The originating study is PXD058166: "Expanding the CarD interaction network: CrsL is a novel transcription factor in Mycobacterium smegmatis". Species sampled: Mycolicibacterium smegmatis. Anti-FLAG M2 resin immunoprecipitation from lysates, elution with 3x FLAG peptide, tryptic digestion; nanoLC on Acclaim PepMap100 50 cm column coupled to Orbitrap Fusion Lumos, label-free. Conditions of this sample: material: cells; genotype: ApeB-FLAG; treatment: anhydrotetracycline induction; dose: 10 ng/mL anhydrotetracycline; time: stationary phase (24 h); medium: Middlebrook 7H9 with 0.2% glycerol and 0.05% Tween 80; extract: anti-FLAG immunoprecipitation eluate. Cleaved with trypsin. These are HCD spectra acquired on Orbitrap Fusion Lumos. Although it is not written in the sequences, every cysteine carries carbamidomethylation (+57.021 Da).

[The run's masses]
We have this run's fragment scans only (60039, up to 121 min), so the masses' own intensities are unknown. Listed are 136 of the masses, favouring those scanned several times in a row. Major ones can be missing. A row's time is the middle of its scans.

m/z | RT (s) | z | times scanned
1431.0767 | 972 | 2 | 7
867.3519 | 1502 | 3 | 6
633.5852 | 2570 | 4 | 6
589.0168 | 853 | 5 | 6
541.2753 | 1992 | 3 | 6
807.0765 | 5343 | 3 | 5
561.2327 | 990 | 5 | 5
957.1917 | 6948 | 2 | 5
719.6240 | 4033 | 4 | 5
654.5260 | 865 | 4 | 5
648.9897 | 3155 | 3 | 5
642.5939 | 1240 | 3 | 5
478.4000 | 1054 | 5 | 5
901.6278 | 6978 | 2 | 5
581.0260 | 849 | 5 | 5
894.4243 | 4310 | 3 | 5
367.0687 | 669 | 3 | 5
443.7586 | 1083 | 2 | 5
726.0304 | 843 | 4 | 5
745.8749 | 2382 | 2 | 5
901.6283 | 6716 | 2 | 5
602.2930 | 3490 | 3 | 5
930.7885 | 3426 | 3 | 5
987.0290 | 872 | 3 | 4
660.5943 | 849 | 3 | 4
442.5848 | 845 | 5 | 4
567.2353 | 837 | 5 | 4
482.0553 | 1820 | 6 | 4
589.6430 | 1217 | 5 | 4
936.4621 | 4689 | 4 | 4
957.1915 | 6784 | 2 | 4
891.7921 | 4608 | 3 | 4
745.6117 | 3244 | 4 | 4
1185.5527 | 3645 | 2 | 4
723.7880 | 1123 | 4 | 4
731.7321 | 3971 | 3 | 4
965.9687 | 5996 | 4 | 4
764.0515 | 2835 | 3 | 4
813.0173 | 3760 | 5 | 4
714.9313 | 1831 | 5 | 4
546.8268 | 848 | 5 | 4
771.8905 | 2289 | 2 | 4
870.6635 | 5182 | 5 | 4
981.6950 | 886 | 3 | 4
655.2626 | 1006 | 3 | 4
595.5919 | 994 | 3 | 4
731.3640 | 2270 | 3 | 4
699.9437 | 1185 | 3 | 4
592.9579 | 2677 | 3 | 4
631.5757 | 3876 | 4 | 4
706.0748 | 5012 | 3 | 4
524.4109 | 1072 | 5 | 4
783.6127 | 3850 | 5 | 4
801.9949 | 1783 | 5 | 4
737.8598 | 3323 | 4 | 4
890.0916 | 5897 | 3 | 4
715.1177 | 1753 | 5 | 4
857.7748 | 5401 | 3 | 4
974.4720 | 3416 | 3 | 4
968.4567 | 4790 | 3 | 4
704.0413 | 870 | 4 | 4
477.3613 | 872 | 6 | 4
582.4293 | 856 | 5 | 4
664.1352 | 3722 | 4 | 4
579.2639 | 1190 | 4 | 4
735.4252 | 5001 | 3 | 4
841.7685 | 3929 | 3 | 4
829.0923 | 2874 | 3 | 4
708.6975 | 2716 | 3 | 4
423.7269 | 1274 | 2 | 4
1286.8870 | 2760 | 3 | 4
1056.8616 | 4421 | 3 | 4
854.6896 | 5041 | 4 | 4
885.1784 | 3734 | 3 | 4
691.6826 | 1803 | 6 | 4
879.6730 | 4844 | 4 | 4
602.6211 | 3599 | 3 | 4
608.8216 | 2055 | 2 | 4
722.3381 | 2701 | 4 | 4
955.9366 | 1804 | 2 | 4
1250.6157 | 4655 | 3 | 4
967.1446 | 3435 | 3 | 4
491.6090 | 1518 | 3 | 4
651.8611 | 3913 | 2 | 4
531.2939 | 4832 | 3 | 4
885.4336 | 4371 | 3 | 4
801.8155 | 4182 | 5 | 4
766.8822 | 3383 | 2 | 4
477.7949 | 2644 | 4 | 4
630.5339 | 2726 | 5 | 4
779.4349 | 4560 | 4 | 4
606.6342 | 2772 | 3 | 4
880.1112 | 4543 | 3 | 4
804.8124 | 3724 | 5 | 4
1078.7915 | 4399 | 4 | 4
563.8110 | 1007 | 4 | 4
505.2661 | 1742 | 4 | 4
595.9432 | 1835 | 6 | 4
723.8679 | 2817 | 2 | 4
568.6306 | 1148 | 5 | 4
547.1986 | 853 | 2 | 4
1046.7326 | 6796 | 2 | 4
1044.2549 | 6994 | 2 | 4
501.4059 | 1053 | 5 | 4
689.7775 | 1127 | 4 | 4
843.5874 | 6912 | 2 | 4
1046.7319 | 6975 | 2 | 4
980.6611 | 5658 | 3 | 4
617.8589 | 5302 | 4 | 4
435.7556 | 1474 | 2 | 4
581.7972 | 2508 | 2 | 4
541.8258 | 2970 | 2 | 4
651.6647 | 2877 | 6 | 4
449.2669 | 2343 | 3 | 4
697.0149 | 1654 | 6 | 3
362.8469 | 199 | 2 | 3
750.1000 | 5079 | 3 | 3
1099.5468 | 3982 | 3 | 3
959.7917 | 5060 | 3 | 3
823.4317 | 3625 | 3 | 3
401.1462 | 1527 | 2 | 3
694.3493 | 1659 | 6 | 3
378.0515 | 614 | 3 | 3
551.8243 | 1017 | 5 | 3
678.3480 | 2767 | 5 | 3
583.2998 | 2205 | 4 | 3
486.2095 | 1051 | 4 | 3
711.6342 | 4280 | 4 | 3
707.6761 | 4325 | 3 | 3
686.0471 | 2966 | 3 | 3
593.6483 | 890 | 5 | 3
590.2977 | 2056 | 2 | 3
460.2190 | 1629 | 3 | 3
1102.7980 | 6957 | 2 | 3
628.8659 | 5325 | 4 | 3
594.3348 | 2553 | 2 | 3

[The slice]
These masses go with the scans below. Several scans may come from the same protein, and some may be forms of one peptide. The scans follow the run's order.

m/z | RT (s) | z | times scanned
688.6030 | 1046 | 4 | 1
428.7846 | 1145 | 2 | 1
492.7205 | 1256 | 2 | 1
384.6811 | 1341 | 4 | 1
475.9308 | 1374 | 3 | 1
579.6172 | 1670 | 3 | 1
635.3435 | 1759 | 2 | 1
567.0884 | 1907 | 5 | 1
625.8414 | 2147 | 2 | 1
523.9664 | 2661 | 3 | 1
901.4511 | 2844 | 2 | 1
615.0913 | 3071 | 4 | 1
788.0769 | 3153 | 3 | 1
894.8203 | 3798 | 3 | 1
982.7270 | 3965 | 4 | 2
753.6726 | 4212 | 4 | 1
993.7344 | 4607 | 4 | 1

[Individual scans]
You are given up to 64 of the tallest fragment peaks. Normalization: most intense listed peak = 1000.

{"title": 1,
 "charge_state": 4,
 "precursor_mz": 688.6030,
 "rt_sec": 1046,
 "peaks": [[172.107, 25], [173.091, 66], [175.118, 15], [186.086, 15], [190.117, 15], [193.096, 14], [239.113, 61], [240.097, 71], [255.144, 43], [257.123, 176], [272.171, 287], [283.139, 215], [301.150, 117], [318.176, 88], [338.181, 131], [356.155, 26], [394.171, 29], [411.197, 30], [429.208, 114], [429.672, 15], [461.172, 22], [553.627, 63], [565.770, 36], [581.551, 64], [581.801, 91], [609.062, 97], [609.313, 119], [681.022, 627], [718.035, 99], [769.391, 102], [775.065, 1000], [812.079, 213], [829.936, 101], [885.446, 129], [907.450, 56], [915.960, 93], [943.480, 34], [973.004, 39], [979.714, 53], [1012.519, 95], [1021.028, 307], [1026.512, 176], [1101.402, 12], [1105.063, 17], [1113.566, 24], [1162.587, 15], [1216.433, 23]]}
Assigned peaks: 173.09 is b2+, 175.12 is y1+, 186.09 is int(GQ), 255.14 is y2-NH3+, 257.12 is int(QQ), 272.17 is y2+, 283.14 is b3-H2O+, 301.15 is b3+, 411.20 is b4-H2O+, 429.21 is b4+, 553.63 is y14+++, 681.02 is y18+++, 775.07 is y21+++, 829.94 is y14++, 907.45 is y16-NH3++, 915.96 is y16++, 1012.52 is y18-NH3++, 1021.03 is y18++, 1105.06 is y20-NH3++, 1113.57 is y20++
Hits:
* TAQQPGQPLGDTEQQPRPAPRPEPR (0.90)
Source protein: DUF3566 domain-containing protein (MSMEG_0007, A0QNE2)

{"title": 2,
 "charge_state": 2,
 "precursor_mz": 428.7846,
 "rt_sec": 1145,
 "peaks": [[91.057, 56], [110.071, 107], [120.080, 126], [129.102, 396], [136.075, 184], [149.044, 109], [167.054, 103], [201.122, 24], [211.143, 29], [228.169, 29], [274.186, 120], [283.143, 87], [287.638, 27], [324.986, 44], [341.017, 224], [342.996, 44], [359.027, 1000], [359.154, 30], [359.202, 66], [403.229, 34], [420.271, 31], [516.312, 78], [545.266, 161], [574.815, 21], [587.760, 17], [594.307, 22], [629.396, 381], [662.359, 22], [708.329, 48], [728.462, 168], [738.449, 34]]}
Assigned peaks: 211.14 is b2-NH3+, 228.17 is b2+, 274.19 is y2+, 403.23 is y3+, 420.27 is parent-NH3++, 516.31 is y4+, 629.40 is y5+, 728.46 is y6+
Hits:
* KVLLEVR (0.99)
Source protein: Branched-chain amino acid ABC transporter ATP-binding protein (MSMEG_3251, A0QXC4)

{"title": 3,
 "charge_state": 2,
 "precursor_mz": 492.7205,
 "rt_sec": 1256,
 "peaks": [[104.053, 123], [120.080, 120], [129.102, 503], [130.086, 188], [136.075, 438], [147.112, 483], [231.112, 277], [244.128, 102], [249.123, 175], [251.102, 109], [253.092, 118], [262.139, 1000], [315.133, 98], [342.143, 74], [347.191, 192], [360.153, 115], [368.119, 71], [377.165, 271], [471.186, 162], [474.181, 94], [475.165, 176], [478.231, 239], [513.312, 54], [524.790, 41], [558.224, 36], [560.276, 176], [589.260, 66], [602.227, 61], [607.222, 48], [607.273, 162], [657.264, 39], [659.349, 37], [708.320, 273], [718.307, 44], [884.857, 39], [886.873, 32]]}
Assigned peaks: 104.05 is imm. M, 120.08 is imm. F, 129.10 is y1-H2O+, 130.09 is y1-NH3+, 147.11 is y1+, 249.12 is a2+, 347.19 is y3+, 360.15 is b3-H2O+, 478.23 is y4+, 589.26 is y5-H2O+, 607.27 is y5+, 708.32 is y6+
Hits:
* EFTEMAEK (0.99)
Source protein: Sodium/proline symporter (putP, A0R311)

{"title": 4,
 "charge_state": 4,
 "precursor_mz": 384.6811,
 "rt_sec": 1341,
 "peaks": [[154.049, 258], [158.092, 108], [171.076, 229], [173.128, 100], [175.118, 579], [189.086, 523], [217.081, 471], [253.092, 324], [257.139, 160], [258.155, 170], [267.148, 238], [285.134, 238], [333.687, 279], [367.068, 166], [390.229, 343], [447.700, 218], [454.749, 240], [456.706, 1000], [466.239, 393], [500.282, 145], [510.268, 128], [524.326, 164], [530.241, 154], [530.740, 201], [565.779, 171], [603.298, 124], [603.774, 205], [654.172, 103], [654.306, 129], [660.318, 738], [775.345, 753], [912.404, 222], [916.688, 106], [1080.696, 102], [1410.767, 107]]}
Assigned peaks: 158.09 is y1-NH3+, 173.13 is a2+, 175.12 is y1+, 189.09 is int(SE-CO), 217.08 is int(SE), 253.09 is int(HD), 257.14 is int(FH-CO), 285.13 is int(FH), 447.70 is y7-H2O++, 456.71 is y7++, 466.24 is y3+, 530.24 is y8++, 530.74 is y8++ 13C, 603.30 is y4+, 603.77 is y9++, 660.32 is y5+, 775.35 is y6+, 912.40 is y7+
Hits:
* LSEFFHDGHQYR (0.99)
Source protein: DoxX (MSMEI_2310, I7FB63)

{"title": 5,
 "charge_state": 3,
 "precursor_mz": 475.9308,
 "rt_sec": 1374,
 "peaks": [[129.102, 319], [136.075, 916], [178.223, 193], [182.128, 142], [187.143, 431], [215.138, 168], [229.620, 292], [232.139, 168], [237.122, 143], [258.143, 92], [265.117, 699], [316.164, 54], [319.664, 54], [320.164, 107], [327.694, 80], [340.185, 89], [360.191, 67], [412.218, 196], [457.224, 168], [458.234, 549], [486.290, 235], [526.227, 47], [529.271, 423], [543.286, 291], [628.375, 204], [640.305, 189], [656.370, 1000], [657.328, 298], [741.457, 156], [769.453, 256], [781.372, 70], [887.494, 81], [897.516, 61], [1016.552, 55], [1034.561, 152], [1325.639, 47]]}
Assigned peaks: 229.62 is y4++, 232.14 is y2+, 320.16 is y6-H2O++, 458.23 is y4+, 529.27 is y5+, 543.29 is b5+, 628.38 is a6+, 640.31 is y6-NH3+, 656.37 is b6+, 657.33 is y6+, 741.46 is a7+, 769.45 is b7+, 897.52 is b8+
Hits:
* RVTEGLIQAPEGR (0.99)
Source protein: Branched-chain amino acid ABC transporter ATP-binding protein (MSMEG_3251, A0QXC4)

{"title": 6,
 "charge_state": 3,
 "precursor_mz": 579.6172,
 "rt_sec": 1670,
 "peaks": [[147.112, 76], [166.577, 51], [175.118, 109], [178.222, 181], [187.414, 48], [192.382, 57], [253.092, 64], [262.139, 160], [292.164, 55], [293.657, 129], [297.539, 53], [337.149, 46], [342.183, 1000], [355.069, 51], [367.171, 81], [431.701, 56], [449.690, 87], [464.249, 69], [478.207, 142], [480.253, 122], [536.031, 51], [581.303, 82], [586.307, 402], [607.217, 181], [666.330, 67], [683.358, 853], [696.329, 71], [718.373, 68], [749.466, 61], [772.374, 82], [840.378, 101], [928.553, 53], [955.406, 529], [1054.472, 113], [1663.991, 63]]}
Assigned peaks: 175.12 is y1+, 293.66 is y4++, 342.18 is y5++, 367.17 is b4+, 478.21 is b10++, 480.25 is b5+, 581.30 is b6+, 586.31 is y4+, 666.33 is y5-NH3+, 683.36 is y5+, 696.33 is b7+, 840.38 is b9+, 955.41 is b10+, 1054.47 is b11+
Hits:
* ATGHITDSGDVPPWQR (0.99)
Source protein: DUF3566 domain-containing protein (MSMEG_0007, A0QNE2)

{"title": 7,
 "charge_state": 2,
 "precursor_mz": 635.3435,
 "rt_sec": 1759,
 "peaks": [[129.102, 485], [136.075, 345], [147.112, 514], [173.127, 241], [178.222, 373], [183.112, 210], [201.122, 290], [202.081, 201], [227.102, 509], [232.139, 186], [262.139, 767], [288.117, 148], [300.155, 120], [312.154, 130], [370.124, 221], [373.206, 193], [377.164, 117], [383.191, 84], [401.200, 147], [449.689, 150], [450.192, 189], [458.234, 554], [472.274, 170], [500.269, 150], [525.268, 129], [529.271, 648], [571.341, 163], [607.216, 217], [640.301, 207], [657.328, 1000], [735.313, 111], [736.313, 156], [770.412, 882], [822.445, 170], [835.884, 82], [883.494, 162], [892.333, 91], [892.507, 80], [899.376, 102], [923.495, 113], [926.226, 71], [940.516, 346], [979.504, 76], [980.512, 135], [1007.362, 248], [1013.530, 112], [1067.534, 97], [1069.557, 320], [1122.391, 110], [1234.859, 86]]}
Against scan 5, this peptide measures about 156.10 Da lighter. Recurring here: that scan's y2+, y4+, y5+ and y6+. Moved by the same mass: that scan's b6+ to 500.27 (b5+ here).
Assigned peaks: 173.13 is a2+, 183.11 is b2-H2O+, 201.12 is b2+, 227.10 is int(PE), 232.14 is y2+, 288.12 is int(TEG), 300.16 is int(EGL), 312.15 is b3-H2O+, 401.20 is int(TEGL), 458.23 is y4+, 472.27 is a5+, 500.27 is b5+, 529.27 is y5+, 640.30 is y6-NH3+, 657.33 is y6+, 770.41 is y7+, 883.49 is y8+, 923.50 is y9-NH3+, 940.52 is y9+, 1069.56 is y10+
Hits:
* VTEGLIQAPEGR (0.99)
Source protein: Branched-chain amino acid ABC transporter ATP-binding protein (MSMEG_3251, A0QXC4)

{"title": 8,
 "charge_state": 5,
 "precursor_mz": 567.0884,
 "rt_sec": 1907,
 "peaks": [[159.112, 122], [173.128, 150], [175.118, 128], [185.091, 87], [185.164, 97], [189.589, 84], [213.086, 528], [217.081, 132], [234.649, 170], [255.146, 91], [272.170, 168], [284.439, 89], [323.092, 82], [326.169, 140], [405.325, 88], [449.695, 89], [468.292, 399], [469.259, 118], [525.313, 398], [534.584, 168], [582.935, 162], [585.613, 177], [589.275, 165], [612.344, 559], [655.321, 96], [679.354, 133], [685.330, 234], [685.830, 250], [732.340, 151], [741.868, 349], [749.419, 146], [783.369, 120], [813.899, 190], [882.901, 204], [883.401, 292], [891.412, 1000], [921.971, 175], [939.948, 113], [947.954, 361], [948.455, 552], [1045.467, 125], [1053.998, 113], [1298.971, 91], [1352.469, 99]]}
Assigned peaks: 175.12 is y1+, 185.09 is int(PD-CO), 213.09 is int(PD), 217.08 is int(SE), 234.65 is y4++, 255.15 is y2-NH3+, 272.17 is y2+, 326.17 is int(LPD), 468.29 is y4+, 469.26 is y9++, 525.31 is y5+, 612.34 is y6+, 783.37 is b13++, 882.90 is b15-NH3++, 883.40 is b15-NH3++ 13C, 891.41 is b15++, 947.95 is b16++, 948.46 is b16++ 13C, 1054.00 is b18++
Hits:
* QEPRPEHRTEAYASELPDLSGPVPR (0.90)
Source protein: DUF3566 domain-containing protein (MSMEG_0007, A0QNE2)

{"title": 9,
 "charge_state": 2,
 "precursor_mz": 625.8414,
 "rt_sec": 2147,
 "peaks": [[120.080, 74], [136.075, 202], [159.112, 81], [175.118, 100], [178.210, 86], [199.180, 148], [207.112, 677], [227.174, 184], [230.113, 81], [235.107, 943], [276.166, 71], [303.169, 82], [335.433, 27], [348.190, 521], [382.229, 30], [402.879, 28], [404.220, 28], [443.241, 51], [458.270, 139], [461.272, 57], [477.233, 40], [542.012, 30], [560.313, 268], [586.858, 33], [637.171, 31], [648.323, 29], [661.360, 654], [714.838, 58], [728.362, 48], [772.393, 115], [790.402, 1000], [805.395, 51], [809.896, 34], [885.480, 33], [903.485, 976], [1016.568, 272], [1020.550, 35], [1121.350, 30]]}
Assigned peaks: 136.08 is imm. Y, 175.12 is y1+, 199.18 is int(IL-CO), 207.11 is a2+, 227.17 is int(IL), 235.11 is b2+, 276.17 is y2+, 348.19 is b3+, 443.24 is y8-H2O++, 461.27 is b4+, 560.31 is y5+, 661.36 is y6+, 772.39 is y7-H2O+, 790.40 is y7+, 885.48 is y8-H2O+, 903.49 is y8+, 1016.57 is y9+
Hits:
* AYILETGNITR (0.99)
Source protein: Branched-chain amino acid ABC transporter ATP-binding protein (MSMEG_3251, A0QXC4)

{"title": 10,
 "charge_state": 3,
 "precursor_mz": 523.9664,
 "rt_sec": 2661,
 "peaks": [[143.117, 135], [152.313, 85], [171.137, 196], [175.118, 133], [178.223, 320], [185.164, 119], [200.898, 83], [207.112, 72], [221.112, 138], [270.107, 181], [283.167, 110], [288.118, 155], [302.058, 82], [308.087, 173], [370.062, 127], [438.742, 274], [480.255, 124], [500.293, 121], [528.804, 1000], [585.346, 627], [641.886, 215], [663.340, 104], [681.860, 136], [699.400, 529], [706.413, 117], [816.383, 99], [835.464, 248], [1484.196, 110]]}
Assigned peaks: 175.12 is y1+, 270.11 is b3-H2O+, 288.12 is b3+, 500.29 is y8++, 528.80 is y9++, 585.35 is y10++, 641.89 is y11++, 699.40 is y12++
Hits:
* ATDLLGGRVQWVVR (0.90)
Source protein: Adenylosuccinate synthetase (purA, A0QQH7)

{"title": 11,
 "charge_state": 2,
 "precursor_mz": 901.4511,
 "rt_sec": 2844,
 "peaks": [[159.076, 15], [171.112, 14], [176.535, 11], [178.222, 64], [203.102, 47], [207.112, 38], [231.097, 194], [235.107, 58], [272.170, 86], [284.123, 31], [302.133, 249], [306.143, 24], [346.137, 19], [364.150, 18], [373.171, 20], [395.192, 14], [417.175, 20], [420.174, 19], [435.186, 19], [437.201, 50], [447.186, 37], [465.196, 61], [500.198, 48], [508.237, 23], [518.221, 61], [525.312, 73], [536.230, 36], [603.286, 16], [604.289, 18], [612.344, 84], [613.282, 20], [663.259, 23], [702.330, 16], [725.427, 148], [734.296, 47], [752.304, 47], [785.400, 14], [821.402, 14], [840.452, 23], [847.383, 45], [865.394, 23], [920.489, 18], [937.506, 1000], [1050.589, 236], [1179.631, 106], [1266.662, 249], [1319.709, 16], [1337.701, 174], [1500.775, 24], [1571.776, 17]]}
Against scan 8, the neutral mass is about 1029.52 Da lighter. Recurring here: that scan's y2+, y5+ and y6+.
Assigned peaks: 159.08 is int(AS), 203.10 is a2+, 207.11 is int(AY-CO), 231.10 is b2+, 235.11 is int(AY), 272.17 is y2+, 284.12 is b3-H2O+, 302.13 is b3+, 306.14 is int(AYA), 346.14 is int(EAY-H2O), 364.15 is int(EAY), 373.17 is int(DLSG), 435.19 is int(EAYA), 437.20 is a4+, 447.19 is b4-H2O+, 465.20 is b4+, 508.24 is a5+, 518.22 is b5-H2O+, 525.31 is y5+, 536.23 is b5+, 612.34 is y6+, 725.43 is y7+, 734.30 is b7-H2O+, 752.30 is b7+, 840.45 is y8+, 847.38 is b8-H2O+, 865.39 is b8+, 937.51 is y9+, 1050.59 is y10+, 1179.63 is y11+, 1266.66 is y12+, 1337.70 is y13+, 1500.78 is y14+
Hits:
* TEAYASELPDLSGPVPR (0.99)
Source protein: DUF3566 domain-containing protein (MSMEG_0007, A0QNE2)

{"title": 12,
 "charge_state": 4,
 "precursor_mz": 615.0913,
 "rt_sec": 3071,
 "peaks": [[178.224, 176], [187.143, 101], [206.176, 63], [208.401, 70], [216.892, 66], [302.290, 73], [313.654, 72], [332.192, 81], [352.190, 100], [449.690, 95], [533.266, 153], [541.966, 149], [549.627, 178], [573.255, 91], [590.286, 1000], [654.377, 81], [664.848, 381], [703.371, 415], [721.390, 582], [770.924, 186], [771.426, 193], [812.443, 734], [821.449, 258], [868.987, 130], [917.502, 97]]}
Assigned peaks: 332.19 is y4+, 352.19 is y8++, 533.27 is y6+, 573.26 is y7-NH3+, 590.29 is y7+, 664.85 is b13++, 703.37 is y8+, 721.39 is b14++, 770.92 is b15++, 771.43 is b15++ 13C, 812.44 is b16-H2O++, 821.45 is b16++, 868.99 is b17-H2O++, 917.50 is y10+
Hits:
* ALHGVSLVVHEGELVTLLGSNGAGK (0.90)
Source protein: Branched-chain amino acid ABC transporter ATP-binding protein (MSMEG_3251, A0QXC4)

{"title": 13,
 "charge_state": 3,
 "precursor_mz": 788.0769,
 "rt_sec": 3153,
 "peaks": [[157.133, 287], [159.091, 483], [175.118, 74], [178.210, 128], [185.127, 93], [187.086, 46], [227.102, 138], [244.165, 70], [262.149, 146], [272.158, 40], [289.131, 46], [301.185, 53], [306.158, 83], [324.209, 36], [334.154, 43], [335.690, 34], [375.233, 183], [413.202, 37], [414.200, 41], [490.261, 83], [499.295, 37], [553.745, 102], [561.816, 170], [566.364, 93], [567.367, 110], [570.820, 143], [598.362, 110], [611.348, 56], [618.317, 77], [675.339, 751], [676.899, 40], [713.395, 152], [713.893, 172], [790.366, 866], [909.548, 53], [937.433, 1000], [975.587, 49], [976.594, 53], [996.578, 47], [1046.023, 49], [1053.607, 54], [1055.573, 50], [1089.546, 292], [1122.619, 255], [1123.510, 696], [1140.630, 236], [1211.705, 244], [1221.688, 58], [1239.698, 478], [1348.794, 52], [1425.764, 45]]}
Assigned peaks: 157.13 is a2+, 159.09 is imm. W, 175.12 is y1+, 185.13 is b2+, 244.17 is a3+, 262.15 is y2+, 272.16 is b3+, 306.16 is int(WF-CO), 334.15 is int(WF), 375.23 is y3+, 414.20 is int(GQDI), 490.26 is y4+, 553.75 is y9-NH3++, 561.82 is b12-H2O++, 570.82 is b12++, 598.36 is b6+, 611.35 is b13-H2O++, 618.32 is y5+, 675.34 is y6+, 713.40 is b14++, 713.89 is b14++ 13C, 790.37 is y7+, 909.55 is b9+, 937.43 is y8+, 996.58 is b10+, 1046.02 is y19++, 1053.61 is b11+, 1089.55 is y20++, 1122.62 is b12-H2O+, 1123.51 is y9+, 1140.63 is b12+, 1211.71 is a13+, 1221.69 is b13-H2O+, 1239.70 is b13+
Hits:
* AISGLRPLTSGSVWFDGQDISR (0.99)
Source protein: Branched-chain amino acid ABC transporter ATP-binding protein (MSMEG_3251, A0QXC4)

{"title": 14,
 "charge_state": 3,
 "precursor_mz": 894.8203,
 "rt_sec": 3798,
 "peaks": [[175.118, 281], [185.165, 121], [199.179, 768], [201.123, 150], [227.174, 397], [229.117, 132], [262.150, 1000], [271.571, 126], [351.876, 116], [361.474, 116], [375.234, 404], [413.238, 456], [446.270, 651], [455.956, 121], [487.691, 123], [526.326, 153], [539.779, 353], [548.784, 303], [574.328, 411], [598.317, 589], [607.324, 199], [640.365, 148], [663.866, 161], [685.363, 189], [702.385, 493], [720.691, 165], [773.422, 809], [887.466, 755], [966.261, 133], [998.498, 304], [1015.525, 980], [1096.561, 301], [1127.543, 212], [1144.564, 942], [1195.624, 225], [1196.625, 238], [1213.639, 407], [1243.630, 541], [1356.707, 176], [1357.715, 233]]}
Assigned peaks: 175.12 is y1+, 199.18 is a2+, 201.12 is int(TV), 227.17 is b2+, 229.12 is int(DI), 262.15 is y2+, 375.23 is y3+, 413.24 is b4+, 446.27 is y4+, 526.33 is b5+, 574.33 is y5+, 640.37 is b6+, 685.36 is y6-NH3+, 702.39 is y6+, 773.42 is y7+, 887.47 is y8+, 998.50 is y9-NH3+, 1015.53 is y9+, 1096.56 is b11-H2O+, 1127.54 is y10-NH3+, 1144.56 is y10+, 1195.62 is b12-H2O+, 1196.63 is b12-H2O+ 13C, 1213.64 is b12+, 1243.63 is y11+, 1356.71 is y12+, 1357.72 is y12+ 13C
Hits:
* IIADINSQGTTVLLVEQNAQQALSR (0.99)
Source protein: Branched-chain amino acid ABC transporter ATP-binding protein (MSMEG_3251, A0QXC4)

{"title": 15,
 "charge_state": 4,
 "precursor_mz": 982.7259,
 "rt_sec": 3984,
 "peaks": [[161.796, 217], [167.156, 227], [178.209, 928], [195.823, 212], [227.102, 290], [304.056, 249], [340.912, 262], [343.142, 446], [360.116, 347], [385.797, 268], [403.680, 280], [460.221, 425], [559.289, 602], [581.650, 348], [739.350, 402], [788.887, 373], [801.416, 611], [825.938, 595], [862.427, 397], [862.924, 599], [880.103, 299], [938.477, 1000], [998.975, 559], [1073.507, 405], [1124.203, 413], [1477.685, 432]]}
Assigned peaks: 227.10 is int(PE), 343.14 is b3-H2O+, 460.22 is b4+, 559.29 is b5+, 739.35 is y13++, 788.89 is y14++, 801.42 is y7+, 862.43 is y15++, 862.92 is y15++ 13C, 938.48 is y8+, 998.98 is y17++, 1477.69 is y13+
Hits:
* VTCVVVDISKDDPEVQFSWFVD(-h2o)DVEVHTAQTQPR (0.15)
* VTCVVVDISKDDPEVQFSWFVDD(-h2o)VEVHTAQTQPR (0.15)
* VTCVVVDISKDDPEVQFSWFVDDVE(-h2o)VHTAQTQPR (0.10)
* something unlisted (0.60)
The fragments leave the site open.

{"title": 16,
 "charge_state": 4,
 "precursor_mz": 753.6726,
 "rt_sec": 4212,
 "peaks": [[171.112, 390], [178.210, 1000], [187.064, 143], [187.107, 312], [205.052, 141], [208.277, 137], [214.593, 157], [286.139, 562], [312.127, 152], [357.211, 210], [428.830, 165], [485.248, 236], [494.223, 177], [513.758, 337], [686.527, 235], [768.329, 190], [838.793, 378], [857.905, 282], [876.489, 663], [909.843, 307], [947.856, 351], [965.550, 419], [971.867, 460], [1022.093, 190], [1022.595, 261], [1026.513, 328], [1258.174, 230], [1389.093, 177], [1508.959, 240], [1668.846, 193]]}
Assigned peaks: 171.11 is b2+, 286.14 is b3+, 838.79 is y22+++, 876.49 is y23+++, 947.86 is y25+++, 965.55 is y17++, 1022.09 is y18++, 1022.60 is y18++ 13C
Hits:
* VADVLDEQVLAEKIEAALEFKNQVLVK (0.60)
* something unlisted (0.40)
Source protein: Adenylosuccinate synthetase (purA, A0QQH7), if the peptide is right

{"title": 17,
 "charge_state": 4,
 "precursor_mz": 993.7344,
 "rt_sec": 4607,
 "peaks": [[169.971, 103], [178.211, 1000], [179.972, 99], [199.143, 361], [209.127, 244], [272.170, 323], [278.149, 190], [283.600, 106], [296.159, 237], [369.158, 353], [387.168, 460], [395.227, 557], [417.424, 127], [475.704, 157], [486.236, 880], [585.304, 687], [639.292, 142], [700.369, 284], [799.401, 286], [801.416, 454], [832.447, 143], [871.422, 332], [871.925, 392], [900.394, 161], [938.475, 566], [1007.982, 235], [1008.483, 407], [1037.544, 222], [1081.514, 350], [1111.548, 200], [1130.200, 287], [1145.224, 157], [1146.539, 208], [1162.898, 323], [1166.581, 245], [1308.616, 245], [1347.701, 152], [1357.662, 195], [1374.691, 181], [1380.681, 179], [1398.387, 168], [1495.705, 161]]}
Assigned peaks: 199.14 is a2+, 209.13 is b2-H2O+, 272.17 is y2+, 369.16 is b3-H2O+, 387.17 is b3+, 486.24 is b4+, 585.30 is b5+, 700.37 is y6+, 799.40 is b7+, 801.42 is y7+, 871.42 is y15++, 871.93 is y15++ 13C, 938.48 is y8+, 1007.98 is y17++, 1008.48 is y17++ 13C, 1037.54 is y9+, 1081.51 is y18++, 1162.90 is y30+++, 1166.58 is y10+, 1357.66 is b12+, 1380.68 is y12+, 1495.71 is y13+
Hits:
* (+26)-VTCVVVDISKDDPEVQFSWFVDDVEVHTAQTQPR (0.40)
* something unlisted (0.60)

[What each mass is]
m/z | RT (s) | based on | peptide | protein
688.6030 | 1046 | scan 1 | TAQQPGQPLGDTEQQPRPAPRPEPR | DUF3566 domain-containing protein (A0QNE2)
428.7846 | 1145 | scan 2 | KVLLEVR | Branched-chain amino acid ABC transporter ATP-binding protein (A0QXC4)
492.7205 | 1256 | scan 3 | EFTEMAEK | putP
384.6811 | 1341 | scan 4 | LSEFFHDGHQYR | DoxX (I7FB63)
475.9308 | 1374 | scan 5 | RVTEGLIQAPEGR | Branched-chain amino acid ABC transporter ATP-binding protein (A0QXC4)
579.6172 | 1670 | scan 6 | ATGHITDSGDVPPWQR | DUF3566 domain-containing protein (A0QNE2)
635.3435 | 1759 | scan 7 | VTEGLIQAPEGR | Branched-chain amino acid ABC transporter ATP-binding protein (A0QXC4)
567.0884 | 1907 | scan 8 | QEPRPEHRTEAYASELPDLSGPVPR | DUF3566 domain-containing protein (A0QNE2)
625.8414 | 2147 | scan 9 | AYILETGNITR | Branched-chain amino acid ABC transporter ATP-binding protein (A0QXC4)
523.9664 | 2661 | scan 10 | ATDLLGGRVQWVVR | purA
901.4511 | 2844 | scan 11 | TEAYASELPDLSGPVPR | DUF3566 domain-containing protein (A0QNE2)
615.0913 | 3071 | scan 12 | ALHGVSLVVHEGELVTLLGSNGAGK | Branched-chain amino acid ABC transporter ATP-binding protein (A0QXC4)
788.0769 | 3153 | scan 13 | AISGLRPLTSGSVWFDGQDISR | Branched-chain amino acid ABC transporter ATP-binding protein (A0QXC4)
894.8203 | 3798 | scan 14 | IIADINSQGTTVLLVEQNAQQALSR | Branched-chain amino acid ABC transporter ATP-binding protein (A0QXC4)
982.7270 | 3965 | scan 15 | VTCVVVDISKDDPEVQFSWFVD(-h2o)DVEVHTAQTQPR (only a guess) | -
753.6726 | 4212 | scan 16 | VADVLDEQVLAEKIEAALEFKNQVLVK (uncertain) | purA, if the peptide is right
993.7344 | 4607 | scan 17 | (+26)-VTCVVVDISKDDPEVQFSWFVDDVEVHTAQTQPR (only a guess) | -

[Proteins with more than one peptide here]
- Scans 1, 6, 8 and 11: 4 peptides of DUF3566 domain-containing protein (MSMEG_0007, A0QNE2). These scans cover residues 38-53, 58-82 and 86-110 of its 260 residues.
- Scans 2, 5, 7, 9, 12, 13 and 14: 7 peptides of Branched-chain amino acid ABC transporter ATP-binding protein (MSMEG_3251, A0QXC4). These scans cover residues 10-16, 27-51, 57-78, 84-96, 189-213 and 217-227 of its 248 residues.